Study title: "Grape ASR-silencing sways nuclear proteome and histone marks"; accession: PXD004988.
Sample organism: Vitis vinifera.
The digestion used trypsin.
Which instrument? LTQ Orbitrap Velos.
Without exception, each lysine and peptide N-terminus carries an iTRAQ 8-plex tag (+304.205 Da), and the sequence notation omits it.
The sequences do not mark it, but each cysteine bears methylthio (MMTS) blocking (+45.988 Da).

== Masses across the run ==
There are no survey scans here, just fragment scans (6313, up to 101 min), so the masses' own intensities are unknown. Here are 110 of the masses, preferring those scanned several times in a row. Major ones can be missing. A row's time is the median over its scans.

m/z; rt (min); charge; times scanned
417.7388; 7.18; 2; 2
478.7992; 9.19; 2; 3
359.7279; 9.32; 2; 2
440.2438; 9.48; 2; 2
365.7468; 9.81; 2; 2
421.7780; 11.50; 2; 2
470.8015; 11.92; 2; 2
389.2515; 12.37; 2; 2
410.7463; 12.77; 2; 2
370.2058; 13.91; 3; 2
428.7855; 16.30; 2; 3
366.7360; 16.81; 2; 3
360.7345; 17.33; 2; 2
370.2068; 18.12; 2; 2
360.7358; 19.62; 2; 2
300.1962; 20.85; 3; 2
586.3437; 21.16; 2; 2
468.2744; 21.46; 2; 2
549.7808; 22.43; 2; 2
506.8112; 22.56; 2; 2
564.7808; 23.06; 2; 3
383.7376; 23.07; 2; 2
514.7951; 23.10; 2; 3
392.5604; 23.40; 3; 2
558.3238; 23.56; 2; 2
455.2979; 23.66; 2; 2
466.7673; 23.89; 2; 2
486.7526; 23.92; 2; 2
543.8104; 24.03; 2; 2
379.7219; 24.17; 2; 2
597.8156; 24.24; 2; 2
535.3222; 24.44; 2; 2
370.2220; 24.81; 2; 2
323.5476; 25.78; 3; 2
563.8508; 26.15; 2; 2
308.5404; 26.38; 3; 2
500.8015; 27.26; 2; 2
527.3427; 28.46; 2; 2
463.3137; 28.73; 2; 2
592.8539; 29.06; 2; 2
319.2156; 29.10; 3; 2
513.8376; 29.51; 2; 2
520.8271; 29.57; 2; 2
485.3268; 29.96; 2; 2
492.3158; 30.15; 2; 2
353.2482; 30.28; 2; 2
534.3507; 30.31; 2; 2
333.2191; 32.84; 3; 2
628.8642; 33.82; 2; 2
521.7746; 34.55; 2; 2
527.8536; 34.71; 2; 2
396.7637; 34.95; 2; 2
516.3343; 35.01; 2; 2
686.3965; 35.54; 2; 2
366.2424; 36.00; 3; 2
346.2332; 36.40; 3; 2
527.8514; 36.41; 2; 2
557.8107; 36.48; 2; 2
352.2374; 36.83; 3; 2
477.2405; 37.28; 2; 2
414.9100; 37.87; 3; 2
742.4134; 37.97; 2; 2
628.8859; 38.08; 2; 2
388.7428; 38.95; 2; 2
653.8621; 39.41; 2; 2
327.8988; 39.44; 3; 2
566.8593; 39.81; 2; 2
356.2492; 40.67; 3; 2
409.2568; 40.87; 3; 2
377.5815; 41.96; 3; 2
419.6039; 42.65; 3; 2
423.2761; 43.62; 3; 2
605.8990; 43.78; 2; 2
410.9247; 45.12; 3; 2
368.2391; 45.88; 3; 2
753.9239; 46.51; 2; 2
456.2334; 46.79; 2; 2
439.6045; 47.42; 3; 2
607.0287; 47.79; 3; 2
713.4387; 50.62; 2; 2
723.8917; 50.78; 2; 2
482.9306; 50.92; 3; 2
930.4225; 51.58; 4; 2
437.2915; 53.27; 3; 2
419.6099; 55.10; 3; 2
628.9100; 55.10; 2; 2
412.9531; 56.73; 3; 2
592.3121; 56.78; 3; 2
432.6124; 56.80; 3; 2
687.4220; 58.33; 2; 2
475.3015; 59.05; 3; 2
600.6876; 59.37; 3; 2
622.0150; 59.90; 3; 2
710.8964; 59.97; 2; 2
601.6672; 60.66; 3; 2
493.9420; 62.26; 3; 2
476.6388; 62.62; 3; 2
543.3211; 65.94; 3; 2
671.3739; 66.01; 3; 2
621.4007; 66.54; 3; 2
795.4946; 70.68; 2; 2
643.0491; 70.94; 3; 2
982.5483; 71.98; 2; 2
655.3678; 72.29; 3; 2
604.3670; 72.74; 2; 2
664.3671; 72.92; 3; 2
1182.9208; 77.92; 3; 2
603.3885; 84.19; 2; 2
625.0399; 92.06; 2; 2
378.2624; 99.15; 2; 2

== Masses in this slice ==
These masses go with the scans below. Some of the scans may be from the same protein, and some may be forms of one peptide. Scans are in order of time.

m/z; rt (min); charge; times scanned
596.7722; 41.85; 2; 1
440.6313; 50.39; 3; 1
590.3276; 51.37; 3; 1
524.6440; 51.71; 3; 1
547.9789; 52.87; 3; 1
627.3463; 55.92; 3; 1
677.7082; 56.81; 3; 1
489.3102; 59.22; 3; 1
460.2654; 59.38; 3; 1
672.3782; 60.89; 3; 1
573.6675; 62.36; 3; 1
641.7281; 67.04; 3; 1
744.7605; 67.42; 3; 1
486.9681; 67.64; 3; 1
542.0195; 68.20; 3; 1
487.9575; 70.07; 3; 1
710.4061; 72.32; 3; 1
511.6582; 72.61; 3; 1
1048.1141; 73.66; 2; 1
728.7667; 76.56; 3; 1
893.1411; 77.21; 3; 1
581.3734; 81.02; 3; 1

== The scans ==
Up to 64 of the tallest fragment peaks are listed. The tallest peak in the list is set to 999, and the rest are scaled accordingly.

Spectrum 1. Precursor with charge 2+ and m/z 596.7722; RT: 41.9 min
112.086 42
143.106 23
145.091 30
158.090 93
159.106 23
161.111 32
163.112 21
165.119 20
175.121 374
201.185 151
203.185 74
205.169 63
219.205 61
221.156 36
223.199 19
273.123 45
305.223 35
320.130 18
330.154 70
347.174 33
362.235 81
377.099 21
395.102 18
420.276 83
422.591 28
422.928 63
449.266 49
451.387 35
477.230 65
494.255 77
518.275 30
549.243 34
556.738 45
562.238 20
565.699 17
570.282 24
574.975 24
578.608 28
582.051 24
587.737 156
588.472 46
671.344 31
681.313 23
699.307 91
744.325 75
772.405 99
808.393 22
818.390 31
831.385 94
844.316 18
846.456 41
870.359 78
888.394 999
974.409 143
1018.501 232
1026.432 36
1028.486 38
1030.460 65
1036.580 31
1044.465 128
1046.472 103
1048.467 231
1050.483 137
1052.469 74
Ranking:
1. GSCTFGDR [confident]
Annotated peaks:
112.09	imm. R-NH3
158.09	y1-NH3
175.12	y1
273.12	y2-NH3
330.15	y3-NH3
347.17	y3
362.24	b1
449.27	b2
477.23	y4-NH3
494.26	y4
570.28	a3
681.31	b4-H2O
699.31	b4

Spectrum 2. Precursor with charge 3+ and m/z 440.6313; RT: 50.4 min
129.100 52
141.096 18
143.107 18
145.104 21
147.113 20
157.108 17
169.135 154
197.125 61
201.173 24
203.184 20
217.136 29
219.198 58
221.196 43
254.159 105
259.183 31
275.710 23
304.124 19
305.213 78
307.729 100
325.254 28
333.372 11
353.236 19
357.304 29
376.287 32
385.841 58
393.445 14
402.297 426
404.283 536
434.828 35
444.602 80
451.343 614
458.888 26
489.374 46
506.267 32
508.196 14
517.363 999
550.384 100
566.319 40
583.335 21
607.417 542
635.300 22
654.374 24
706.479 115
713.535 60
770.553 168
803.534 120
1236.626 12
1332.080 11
Ranking:
1. VIPVGVK [confident]
Annotated peaks:
169.14	internal-PV-CO
197.13	internal-PV
305.21	cleaved tag
376.29	a1
404.28	b1
489.37	a2
517.36	b2
550.38	y2
607.42	y3
706.48	y4
803.53	y5

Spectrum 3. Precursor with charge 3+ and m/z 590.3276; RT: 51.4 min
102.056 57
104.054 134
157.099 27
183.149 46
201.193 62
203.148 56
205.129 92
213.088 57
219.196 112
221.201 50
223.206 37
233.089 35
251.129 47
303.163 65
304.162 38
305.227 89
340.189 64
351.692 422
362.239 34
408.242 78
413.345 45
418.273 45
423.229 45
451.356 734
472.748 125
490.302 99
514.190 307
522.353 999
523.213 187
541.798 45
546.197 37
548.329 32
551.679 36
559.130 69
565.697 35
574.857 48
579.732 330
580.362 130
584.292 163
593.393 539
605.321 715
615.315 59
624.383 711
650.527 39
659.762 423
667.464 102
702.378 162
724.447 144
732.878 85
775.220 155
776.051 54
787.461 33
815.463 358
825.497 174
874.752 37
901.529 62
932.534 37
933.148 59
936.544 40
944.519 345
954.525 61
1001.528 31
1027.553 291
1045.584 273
Ranking:
1. GQDPLETMAAK [confident]
Annotated peaks:
102.06	imm. E
104.05	imm. M
213.09	internal-DP
340.19	internal-PLE
362.24	b1
490.30	b2
522.35	y2
593.39	y3
605.32	b3
702.38	b4
724.45	y4
787.46	a5
815.46	b5
825.50	y5
936.54	y6-H2O
944.52	b6
954.53	y6
1027.55	b7-H2O
1045.58	b7

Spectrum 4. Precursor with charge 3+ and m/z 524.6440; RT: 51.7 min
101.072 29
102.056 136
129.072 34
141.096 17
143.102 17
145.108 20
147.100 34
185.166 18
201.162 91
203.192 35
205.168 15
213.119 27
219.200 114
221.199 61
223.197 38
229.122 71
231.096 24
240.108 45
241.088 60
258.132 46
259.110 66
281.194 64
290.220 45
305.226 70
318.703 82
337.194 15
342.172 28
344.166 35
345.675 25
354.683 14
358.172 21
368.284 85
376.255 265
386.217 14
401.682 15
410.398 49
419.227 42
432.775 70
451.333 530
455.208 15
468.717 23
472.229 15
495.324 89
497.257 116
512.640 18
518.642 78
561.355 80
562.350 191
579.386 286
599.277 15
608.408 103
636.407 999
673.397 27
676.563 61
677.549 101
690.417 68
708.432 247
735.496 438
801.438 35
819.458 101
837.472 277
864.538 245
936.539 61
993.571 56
Ranking:
1. AFLVEEQK [confident]
Annotated peaks:
101.07	imm. Q
102.06	imm. E
229.12	internal-VE
358.17	internal-VEE
376.26	b1
419.23	y4²⁺
451.33	y1
495.32	a2
518.64	precursor-H2O³⁺
562.35	y2-NH3
579.39	y2
608.41	a3
636.41	b3
690.42	y3-H2O
708.43	y3
735.50	b4
819.46	y4-H2O
837.47	y4
864.54	b5
936.54	y5
993.57	b6

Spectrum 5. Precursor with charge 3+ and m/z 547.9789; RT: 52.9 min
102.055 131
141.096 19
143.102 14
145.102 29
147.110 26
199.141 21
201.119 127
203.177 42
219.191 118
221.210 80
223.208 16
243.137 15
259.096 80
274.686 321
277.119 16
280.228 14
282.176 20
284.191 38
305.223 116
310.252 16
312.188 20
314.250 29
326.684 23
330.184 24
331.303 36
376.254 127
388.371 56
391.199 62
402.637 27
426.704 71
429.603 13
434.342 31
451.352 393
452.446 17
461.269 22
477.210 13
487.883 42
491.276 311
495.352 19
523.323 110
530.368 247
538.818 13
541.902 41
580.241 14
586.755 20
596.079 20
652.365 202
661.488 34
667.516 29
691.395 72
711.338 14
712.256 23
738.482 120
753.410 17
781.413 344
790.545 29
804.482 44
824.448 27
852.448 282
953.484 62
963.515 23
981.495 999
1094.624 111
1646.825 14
Ranking:
1. AFEEAELPK [confident]
Annotated peaks:
102.06	imm. E
243.14	internal-EL
259.10	internal-EE
274.69	y2²⁺
277.12	internal-FE
376.25	b1
523.32	b2
530.37	y2-H2O
652.37	b3
753.41	a4
781.41	b4
824.45	a5
852.45	b5
953.48	a6
981.50	b6

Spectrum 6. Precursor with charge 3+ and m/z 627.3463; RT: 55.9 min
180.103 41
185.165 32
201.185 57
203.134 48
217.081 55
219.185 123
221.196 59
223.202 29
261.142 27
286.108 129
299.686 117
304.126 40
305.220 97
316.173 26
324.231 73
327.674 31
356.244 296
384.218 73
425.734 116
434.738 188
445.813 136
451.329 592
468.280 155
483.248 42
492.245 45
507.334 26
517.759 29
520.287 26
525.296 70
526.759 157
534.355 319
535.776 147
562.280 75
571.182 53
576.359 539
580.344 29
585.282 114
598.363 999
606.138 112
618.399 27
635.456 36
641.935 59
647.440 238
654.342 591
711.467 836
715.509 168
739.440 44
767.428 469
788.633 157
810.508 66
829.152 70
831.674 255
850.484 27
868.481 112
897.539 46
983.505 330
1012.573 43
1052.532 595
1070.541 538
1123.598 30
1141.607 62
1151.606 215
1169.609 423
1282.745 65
Ranking:
1. YGEITDSVIM[Oxidation]K [confident]
Annotated peaks:
217.08	internal-TD
299.69	y2²⁺
305.22	cleaved tag
451.33	y1
468.28	b1
525.30	b2
534.36	y2-CH4SO
580.34	y2-H2O
598.36	y2
647.44	y3-CH4SO
654.34	b3
739.44	a4
767.43	b4
810.51	y4
850.48	b5-H2O
868.48	b5
897.54	y5
983.51	b6
1012.57	y6
1052.53	b7-H2O
1070.54	b7
1141.61	a8
1151.61	b8-H2O
1169.61	b8

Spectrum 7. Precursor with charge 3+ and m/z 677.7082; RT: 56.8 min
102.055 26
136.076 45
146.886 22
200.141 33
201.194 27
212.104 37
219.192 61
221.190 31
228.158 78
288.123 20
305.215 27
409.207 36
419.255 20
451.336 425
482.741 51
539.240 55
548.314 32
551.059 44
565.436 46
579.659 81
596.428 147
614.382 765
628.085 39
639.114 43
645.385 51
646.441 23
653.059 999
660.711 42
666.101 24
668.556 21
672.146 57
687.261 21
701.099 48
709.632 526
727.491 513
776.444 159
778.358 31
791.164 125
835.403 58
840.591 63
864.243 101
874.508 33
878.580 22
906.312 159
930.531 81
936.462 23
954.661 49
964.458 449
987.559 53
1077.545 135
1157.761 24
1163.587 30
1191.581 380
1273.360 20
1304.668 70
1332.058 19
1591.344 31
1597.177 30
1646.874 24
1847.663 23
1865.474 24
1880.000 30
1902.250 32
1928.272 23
Ranking:
1. NEETGEINILYK [confident]
Annotated peaks:
102.06	imm. E
136.08	imm. Y
288.12	internal-ETG
305.22	cleaved tag
419.26	b1
451.34	y1
548.31	b2
614.38	y2
727.49	y3
835.40	b5
936.46	a6
964.46	b6
1077.55	b7
1163.59	a8
1191.58	b8
1304.67	b9

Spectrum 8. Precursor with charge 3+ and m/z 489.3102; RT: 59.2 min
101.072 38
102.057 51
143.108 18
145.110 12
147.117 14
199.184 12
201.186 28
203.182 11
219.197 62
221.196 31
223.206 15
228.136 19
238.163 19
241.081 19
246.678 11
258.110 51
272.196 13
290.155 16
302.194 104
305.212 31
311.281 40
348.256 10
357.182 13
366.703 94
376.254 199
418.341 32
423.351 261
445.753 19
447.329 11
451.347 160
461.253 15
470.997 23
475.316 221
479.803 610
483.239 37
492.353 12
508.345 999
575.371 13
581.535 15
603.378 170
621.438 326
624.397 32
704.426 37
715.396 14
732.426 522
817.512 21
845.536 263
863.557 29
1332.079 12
Ranking:
1. AVQELLGK [confident]
Annotated peaks:
101.07	imm. Q
102.06	imm. E
228.14	internal-VQ
258.11	internal-QE
305.21	cleaved tag
348.26	a1
357.18	internal-VQE
376.25	b1
447.33	a2
475.32	b2
508.35	y2
575.37	a3
603.38	b3
621.44	y3
704.43	a4
715.40	b4-NH3
732.43	b4
817.51	a5
845.54	b5
863.56	y5

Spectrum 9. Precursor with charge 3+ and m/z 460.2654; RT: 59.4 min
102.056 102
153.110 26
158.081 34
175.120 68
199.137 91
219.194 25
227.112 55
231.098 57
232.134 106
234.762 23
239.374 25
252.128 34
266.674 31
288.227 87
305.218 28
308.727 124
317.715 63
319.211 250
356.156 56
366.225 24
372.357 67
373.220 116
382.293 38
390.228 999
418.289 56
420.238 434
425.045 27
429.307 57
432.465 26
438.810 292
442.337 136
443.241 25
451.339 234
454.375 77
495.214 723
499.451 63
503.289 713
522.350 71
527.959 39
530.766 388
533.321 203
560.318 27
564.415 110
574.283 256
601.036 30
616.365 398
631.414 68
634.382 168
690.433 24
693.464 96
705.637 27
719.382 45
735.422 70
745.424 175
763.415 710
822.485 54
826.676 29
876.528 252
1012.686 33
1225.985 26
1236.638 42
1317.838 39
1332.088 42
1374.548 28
Ranking:
1. DITELIASGR [confident]
Annotated peaks:
102.06	imm. E
175.12	y1
232.13	y2
305.22	cleaved tag
373.22	y7²⁺
420.24	b1
503.29	y5
533.32	b2
616.37	y6
634.38	b3
735.42	a4
745.42	y7
763.42	b4
876.53	b5

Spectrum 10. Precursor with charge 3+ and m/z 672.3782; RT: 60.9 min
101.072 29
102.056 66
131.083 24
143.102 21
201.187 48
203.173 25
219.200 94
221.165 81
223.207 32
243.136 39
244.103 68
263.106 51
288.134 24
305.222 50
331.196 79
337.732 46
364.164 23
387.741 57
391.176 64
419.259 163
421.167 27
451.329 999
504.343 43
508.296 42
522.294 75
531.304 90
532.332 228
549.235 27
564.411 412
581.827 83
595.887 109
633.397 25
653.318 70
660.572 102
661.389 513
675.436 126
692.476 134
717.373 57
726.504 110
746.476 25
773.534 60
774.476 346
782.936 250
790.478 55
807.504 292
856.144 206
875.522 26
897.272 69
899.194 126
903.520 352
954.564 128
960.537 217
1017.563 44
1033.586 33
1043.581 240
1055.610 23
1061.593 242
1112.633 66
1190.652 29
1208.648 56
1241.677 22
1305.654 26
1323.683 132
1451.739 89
Ranking:
1. NIELEGTFDQIK [confident]
Annotated peaks:
101.07	imm. Q
102.06	imm. E
243.14	internal-IE
263.11	internal-FD
419.26	b1
451.33	y1
504.34	a2
532.33	b2
564.41	y2
633.40	a3
661.39	b3
675.44	y3-NH3
692.48	y3
746.48	a4
774.48	b4
790.48	y4-NH3
807.50	y4
875.52	a5
903.52	b5
954.56	y5
960.54	b6
1033.59	a7
1043.58	b7-H2O
1055.61	y6
1061.59	b7
1112.63	y7
1190.65	b8-H2O
1208.65	b8
1241.68	y8
1305.65	b9-H2O
1323.68	b9
1451.74	b10

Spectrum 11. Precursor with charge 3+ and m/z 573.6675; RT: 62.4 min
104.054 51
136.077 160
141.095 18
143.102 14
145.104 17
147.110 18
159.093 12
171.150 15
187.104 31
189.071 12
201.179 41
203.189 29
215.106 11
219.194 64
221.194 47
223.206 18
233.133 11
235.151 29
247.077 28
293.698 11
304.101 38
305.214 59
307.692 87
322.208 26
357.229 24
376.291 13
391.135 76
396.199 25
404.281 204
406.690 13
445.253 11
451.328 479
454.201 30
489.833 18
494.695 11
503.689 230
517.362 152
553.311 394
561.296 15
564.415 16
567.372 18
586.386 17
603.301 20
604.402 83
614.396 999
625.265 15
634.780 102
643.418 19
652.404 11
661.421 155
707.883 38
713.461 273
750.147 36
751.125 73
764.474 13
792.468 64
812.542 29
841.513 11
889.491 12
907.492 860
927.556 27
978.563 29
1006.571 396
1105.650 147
Ranking:
1. VLSGMDVVYK [confident]
Annotated peaks:
104.05	imm. M
136.08	imm. Y
189.07	internal-GM
215.11	internal-DV
247.08	internal-MD
304.10	internal-GMD
305.21	cleaved tag
307.69	y2²⁺
357.23	y3²⁺
376.29	a1
391.14	internal-SGMD
404.28	b1
451.33	y1
517.36	b2
586.39	b3-H2O
604.40	b3
614.40	y2
643.42	b4-H2O
661.42	b4
713.46	y3
764.47	a5
792.47	b5
812.54	y4
889.49	b6-H2O
907.49	b6
927.56	y5
978.56	a7
1006.57	b7
1105.65	b8

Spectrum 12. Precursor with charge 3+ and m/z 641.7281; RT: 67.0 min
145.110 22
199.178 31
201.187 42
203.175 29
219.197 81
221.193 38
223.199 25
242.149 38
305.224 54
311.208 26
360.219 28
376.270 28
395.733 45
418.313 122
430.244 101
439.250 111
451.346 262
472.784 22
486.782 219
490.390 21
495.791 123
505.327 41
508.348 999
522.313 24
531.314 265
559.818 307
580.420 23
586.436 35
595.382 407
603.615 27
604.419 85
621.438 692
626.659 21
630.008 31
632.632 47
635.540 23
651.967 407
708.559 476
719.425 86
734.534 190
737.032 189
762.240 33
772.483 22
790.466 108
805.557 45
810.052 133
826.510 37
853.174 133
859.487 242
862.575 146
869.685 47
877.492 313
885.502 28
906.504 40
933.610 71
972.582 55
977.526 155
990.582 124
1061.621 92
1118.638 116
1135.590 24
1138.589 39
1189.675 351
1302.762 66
Ranking:
1. ISVDASLAGAIIGK [confident]
Annotated peaks:
242.15	internal-LAG
311.21	y3²⁺
418.31	b1
505.33	b2
508.35	y2
604.42	b3
621.44	y3
719.43	b4
734.53	y4
772.48	b5-H2O
790.47	b5
805.56	y5
859.49	b6-H2O
862.58	y6
877.49	b6
933.61	y7
972.58	b7-H2O
990.58	b7
1061.62	b8
1118.64	b9
1189.68	b10
1302.76	b11

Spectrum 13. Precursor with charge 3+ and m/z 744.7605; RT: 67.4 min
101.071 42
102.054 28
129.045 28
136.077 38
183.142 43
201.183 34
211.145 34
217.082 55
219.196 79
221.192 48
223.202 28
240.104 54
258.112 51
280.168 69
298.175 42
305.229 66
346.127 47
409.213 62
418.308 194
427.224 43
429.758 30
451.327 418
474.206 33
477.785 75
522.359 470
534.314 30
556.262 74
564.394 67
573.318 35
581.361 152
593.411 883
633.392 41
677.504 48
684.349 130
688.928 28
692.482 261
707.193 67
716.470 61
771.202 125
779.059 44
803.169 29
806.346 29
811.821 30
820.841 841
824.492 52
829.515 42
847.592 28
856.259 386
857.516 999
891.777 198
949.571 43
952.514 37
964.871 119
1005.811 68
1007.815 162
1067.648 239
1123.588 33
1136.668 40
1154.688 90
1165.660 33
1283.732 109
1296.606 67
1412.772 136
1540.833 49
Ranking:
1. IYYLPLSEEQVAAK [confident]
Annotated peaks:
101.07	imm. Q
102.05	imm. E
136.08	imm. Y
211.15	internal-LP
217.08	internal-SE
240.10	internal-EQ-H2O
258.11	internal-EQ
280.17	internal-PLS-H2O
298.18	internal-PLS
346.13	internal-SEE
418.31	b1
427.22	internal-PLSE
451.33	y1
522.36	y2
556.26	internal-PLSEE
581.36	b2
593.41	y3
692.48	y4
829.52	a4
857.52	b4
949.57	y6
1067.65	b6
1136.67	b7-H2O
1154.69	b7
1165.66	y8
1283.73	b8
1412.77	b9
1540.83	b10

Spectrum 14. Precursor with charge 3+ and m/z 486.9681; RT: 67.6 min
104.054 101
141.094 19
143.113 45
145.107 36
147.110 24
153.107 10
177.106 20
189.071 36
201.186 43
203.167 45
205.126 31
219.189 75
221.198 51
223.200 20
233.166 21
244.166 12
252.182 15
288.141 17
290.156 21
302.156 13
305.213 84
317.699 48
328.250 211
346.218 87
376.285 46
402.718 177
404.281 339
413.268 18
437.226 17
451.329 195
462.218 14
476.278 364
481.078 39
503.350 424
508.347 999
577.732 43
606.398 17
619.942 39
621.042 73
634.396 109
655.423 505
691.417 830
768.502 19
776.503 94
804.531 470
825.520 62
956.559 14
Ranking:
1. VVMGLFGK [confident]
Annotated peaks:
104.05	imm. M
189.07	internal-MG
288.14	internal-VMG
302.16	internal-MGL
305.21	cleaved tag
376.29	a1
404.28	b1
413.27	y5²⁺
451.33	y1
503.35	b2
508.35	y2
606.40	a3
634.40	b3
655.42	y3
691.42	b4
768.50	y4
825.52	y5
956.56	y6

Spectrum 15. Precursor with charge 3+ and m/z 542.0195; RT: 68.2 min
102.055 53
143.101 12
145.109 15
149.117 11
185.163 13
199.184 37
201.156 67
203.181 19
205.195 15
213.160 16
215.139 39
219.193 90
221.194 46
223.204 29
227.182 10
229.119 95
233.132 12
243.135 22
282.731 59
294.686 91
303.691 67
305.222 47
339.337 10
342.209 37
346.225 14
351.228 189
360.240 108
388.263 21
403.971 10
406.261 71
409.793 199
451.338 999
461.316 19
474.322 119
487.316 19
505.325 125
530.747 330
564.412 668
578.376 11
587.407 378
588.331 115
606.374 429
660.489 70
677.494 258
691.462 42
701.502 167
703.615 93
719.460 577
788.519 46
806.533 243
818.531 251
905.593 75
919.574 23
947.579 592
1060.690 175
Ranking:
1. TVTIVELIK [confident]
Annotated peaks:
102.06	imm. E
185.16	internal-IV-CO
213.16	internal-IV
215.14	internal-TI
229.12	internal-VE
243.14	internal-EL
342.21	internal-IVE
406.26	b1
487.32	b2-H2O
505.33	b2
564.41	y2
578.38	a3
606.37	b3
677.49	y3
691.46	a4
719.46	b4
788.52	y4-H2O
806.53	y4
818.53	b5
905.59	y5
919.57	a6
947.58	b6
1060.69	b7

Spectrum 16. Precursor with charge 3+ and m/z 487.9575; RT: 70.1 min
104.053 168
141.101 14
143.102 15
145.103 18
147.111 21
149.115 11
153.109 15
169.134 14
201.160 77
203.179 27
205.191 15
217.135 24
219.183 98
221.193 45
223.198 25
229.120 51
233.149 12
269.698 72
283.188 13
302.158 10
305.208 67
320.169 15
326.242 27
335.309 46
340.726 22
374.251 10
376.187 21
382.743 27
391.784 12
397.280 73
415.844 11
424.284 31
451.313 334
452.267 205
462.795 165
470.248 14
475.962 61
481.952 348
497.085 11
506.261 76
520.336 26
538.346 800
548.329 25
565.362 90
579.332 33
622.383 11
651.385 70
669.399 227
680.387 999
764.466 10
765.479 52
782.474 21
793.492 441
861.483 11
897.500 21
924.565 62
Ranking:
1. FLDLMSK [confident]
Annotated peaks:
104.05	imm. M
229.12	internal-LD
305.21	cleaved tag
382.74	y4-H2O²⁺
424.28	a1
451.31	y1
452.27	b1
481.95	precursor-H2O³⁺
520.34	y2-H2O
538.35	y2
565.36	b2
651.39	y3-H2O
669.40	y3
680.39	b3
764.47	y4-H2O
765.48	a4
782.47	y4
793.49	b4
897.50	y5

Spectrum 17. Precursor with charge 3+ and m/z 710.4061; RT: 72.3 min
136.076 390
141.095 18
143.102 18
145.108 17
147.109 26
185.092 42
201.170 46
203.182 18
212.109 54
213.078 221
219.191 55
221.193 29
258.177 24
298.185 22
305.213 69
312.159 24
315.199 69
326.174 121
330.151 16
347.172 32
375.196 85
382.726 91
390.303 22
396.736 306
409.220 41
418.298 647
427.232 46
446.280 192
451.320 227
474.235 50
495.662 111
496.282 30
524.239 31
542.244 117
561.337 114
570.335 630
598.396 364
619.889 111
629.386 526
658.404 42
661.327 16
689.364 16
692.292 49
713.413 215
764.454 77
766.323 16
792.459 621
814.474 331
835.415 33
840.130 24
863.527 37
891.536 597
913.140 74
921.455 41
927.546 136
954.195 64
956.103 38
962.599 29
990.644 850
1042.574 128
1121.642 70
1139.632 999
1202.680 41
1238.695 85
Ranking:
1. LPNYVVPDLTDFK [confident]
Annotated peaks:
136.08	imm. Y
305.21	cleaved tag
312.16	internal-VPD
326.17	internal-PDL
390.30	a1
418.30	b1
451.32	y1
474.24	internal-PNYV
542.24	internal-PDLTD
598.40	y2
629.39	b3
713.41	y3
764.45	a4
792.46	b4
814.47	y4
863.53	a5
891.54	b5
927.55	y5
1042.57	y6
1139.63	y7
1202.68	b8
1238.70	y8

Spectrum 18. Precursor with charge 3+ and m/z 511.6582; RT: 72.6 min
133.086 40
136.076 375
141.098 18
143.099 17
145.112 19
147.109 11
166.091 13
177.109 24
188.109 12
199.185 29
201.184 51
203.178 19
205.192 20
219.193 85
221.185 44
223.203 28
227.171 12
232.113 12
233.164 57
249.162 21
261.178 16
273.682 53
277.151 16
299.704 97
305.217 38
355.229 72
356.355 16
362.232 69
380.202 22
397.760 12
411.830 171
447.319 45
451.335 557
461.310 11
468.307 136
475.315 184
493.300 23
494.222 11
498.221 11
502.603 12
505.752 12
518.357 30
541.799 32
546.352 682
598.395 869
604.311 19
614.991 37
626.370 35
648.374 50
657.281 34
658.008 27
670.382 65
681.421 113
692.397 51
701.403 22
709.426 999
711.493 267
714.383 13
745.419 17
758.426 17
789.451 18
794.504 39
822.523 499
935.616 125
Ranking:
1. GIAYILFK [leaning]
2. LQYLLFK [doubtful]
Annotated peaks, taking the likeliest candidate:
136.08	imm. Y
299.70	y2²⁺
305.22	cleaved tag
362.23	b1
447.32	a2
451.34	y1
475.32	b2
518.36	a3
546.35	b3
598.40	y2
709.43	b4
711.49	y3
822.52	b5
935.62	b6

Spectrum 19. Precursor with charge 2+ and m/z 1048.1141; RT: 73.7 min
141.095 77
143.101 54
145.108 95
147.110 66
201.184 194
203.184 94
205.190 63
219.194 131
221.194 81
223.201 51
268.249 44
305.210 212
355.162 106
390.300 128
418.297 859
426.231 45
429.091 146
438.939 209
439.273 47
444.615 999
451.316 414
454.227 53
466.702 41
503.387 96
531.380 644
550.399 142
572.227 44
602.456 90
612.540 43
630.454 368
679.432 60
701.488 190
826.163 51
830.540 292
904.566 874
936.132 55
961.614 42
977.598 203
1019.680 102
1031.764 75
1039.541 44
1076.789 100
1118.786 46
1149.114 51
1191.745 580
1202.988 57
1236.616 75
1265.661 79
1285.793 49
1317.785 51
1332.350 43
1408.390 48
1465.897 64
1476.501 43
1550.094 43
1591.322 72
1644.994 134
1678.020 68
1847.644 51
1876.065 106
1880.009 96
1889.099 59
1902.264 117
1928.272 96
Ranking:
1. LLVAEFVDPQEVK [confident]
Annotated peaks:
305.21	cleaved tag
355.16	internal-PQE
390.30	a1
418.30	b1
451.32	y1
454.23	internal-PQEV
503.39	a2
531.38	b2
550.40	y2
602.46	a3
630.45	b3
679.43	y3
701.49	b4
830.54	b5
904.57	y5
977.60	b6

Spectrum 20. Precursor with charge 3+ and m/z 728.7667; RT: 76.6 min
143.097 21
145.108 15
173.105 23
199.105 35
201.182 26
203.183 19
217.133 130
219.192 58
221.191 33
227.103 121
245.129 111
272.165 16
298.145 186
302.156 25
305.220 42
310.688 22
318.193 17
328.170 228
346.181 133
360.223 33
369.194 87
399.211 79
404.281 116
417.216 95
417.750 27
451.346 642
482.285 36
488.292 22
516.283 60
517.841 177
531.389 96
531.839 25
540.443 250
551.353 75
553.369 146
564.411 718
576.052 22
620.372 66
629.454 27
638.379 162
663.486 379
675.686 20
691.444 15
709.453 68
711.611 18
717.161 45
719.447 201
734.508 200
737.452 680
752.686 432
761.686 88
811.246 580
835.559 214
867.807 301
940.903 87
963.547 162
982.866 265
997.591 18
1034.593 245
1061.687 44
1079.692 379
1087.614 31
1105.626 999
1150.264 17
Ranking:
1. VFSVPEAAPFTAVLK [confident]
Annotated peaks:
199.11	internal-PE-CO
217.13	internal-PF-CO
227.10	internal-PE
245.13	internal-PF
272.17	internal-TAV
298.15	internal-PEA
328.17	internal-PFT-H2O
346.18	internal-PFT
404.28	b1
417.22	internal-APFT
516.28	internal-PFTAV
531.84	y7-NH3²⁺
551.35	b2
564.41	y2
620.37	b3-H2O
638.38	b3
663.49	y3
709.45	a4
719.45	b4-H2O
734.51	y4
737.45	b4
835.56	y5
963.55	b6
1034.59	b7
1061.69	y7-H2O
1079.69	y7
1087.61	b8-H2O
1105.63	b8

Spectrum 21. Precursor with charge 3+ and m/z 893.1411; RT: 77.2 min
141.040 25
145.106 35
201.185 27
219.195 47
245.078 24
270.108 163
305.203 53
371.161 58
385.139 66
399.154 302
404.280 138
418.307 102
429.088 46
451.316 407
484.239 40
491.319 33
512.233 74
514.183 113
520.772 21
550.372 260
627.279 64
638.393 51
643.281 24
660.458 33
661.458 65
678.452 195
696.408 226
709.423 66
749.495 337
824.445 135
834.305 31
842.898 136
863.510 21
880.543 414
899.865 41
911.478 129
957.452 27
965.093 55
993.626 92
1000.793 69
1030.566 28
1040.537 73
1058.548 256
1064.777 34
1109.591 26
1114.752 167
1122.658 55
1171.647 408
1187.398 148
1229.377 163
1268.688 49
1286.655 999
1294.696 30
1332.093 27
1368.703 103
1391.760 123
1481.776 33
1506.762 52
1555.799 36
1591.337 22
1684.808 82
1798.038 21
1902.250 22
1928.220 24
Ranking:
1. VSFADSFIDPGDEIMAQVK [fairly confident]
Annotated peaks:
245.08	internal-DE
270.11	internal-DPG
385.14	internal-DPGD
399.15	internal-PGDE
404.28	b1
451.32	y1
491.32	b2
512.23	internal-PGDEI
550.37	y2
638.39	b3
643.28	internal-PGDEIM
678.45	y3
696.41	y10²⁺
709.42	b4
749.50	y4
824.45	b5
863.51	y5-NH3
880.54	y5
911.48	b6
993.63	y6
1030.57	a7
1040.54	b7-H2O
1058.55	b7
1122.66	y7
1171.65	b8
1268.69	b9-H2O
1286.66	b9
1294.70	y9
1391.76	y10
1506.76	y11
1555.80	b12
1684.81	b13

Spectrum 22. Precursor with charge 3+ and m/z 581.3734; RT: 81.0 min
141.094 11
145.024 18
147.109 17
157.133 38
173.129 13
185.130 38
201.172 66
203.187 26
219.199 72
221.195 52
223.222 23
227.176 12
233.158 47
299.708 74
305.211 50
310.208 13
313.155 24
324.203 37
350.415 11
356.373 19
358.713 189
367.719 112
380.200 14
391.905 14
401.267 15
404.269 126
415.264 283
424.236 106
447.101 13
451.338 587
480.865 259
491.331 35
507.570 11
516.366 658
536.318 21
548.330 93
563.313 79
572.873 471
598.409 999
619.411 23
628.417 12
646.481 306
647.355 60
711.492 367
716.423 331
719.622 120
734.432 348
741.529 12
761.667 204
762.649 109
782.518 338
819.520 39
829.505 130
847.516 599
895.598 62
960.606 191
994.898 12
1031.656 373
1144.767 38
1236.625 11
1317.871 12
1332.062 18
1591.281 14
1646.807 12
Ranking:
1. VSGVSLLALFK [confident]
Annotated peaks:
157.13	internal-LA-CO
185.13	internal-LA
227.18	internal-LL
299.71	y2²⁺
305.21	cleaved tag
404.27	b1
451.34	y1
491.33	b2
548.33	b3
598.41	y2
711.49	y3
716.42	b5-H2O
734.43	b5
782.52	y4
829.51	b6-H2O
847.52	b6
895.60	y5
960.61	b7
1031.66	b8
1144.77	b9

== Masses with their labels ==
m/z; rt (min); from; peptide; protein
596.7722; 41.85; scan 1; GSCTFGDR; a variant or close relative of C3H1-type domain-containing protein (A0ABY9BZX6)
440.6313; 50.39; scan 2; VIPVGVK; 10 kDa chaperonin, mitochondrial (A0ABY9BCH1)
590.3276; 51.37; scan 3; GQDPLETMAAK; C2H2-type domain-containing protein (A5ALP0)
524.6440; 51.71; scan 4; AFLVEEQK; 60S ribosomal protein L34 (A0ABY9DAF5)
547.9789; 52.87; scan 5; AFEEAELPK; Protein kinase domain-containing protein (A5BYK3)
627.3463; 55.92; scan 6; YGEITDSVIM[Oxidation]K; RRM domain-containing protein (A0ABY9DU34)
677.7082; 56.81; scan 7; NEETGEINILYK; Ribosome-binding factor PSRP1, chloroplastic (A0A438CGP2)
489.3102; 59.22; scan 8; AVQELLGK; Apoptotic chromatin condensation inducer in the nucleus (A0A438KIW6)
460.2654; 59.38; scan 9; DITELIASGR; Uncharacterized protein (A0ABY9CE56)
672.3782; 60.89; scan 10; NIELEGTFDQIK; C3H1-type domain-containing protein (A0ABY9BZX6)
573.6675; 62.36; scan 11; VLSGMDVVYK; Peptidyl-prolyl cis-trans isomerase (A0ABY9C266)
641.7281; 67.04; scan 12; ISVDASLAGAIIGK; C3H1-type domain-containing protein (A0ABY9BZX6)
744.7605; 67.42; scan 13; IYYLPLSEEQVAAK; Apoptotic chromatin condensation inducer in the nucleus (A0A438KIW6)
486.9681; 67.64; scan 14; VVMGLFGK; Peptidyl-prolyl cis-trans isomerase (A0ABY9C266)
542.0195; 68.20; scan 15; TVTIVELIK; Monooxygenase 3 (A0A438ETS1)
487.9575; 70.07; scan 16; FLDLMSK; EF-hand domain-containing protein (A0ABY9BHK5)
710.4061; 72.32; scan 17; LPNYVVPDLTDFK; 39S ribosomal protein L41-A, mitochondrial (A0ABY9DPF8)
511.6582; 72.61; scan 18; GIAYILFK (uncertain); RBM34, if the peptide is right
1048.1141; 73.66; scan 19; LLVAEFVDPQEVK; Apoptotic chromatin condensation inducer in the nucleus (A0A438KIW6)
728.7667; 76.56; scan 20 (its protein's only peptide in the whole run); VFSVPEAAPFTAVLK; Ubiquitin-fold modifier 1 (A0ABY9DPM0) (rests on one peptide)
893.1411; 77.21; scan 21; VSFADSFIDPGDEIMAQVK; RRM domain-containing protein (D7SM13)
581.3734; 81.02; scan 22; VSGVSLLALFK; 40S ribosomal protein S23 (A0A438IQC4)

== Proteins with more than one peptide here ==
- Scans 1, 10 and 12: 3 peptides of C3H1-type domain-containing protein (VitviT2T_007806, A0ABY9BZX6) or of its close relatives.
- Scans 8, 13 and 19: 3 peptides of Apoptotic chromatin condensation inducer in the nucleus (ACIN1_0, A0A438KIW6). These scans cover residues 480-487, 532-544 and 639-652 of its 691 residues.
- Scans 11 and 14: 2 peptides of Peptidyl-prolyl cis-trans isomerase (VitviT2T_008323, A0ABY9C266). These scans cover residues 50-57 and 169-178 of its 203 residues.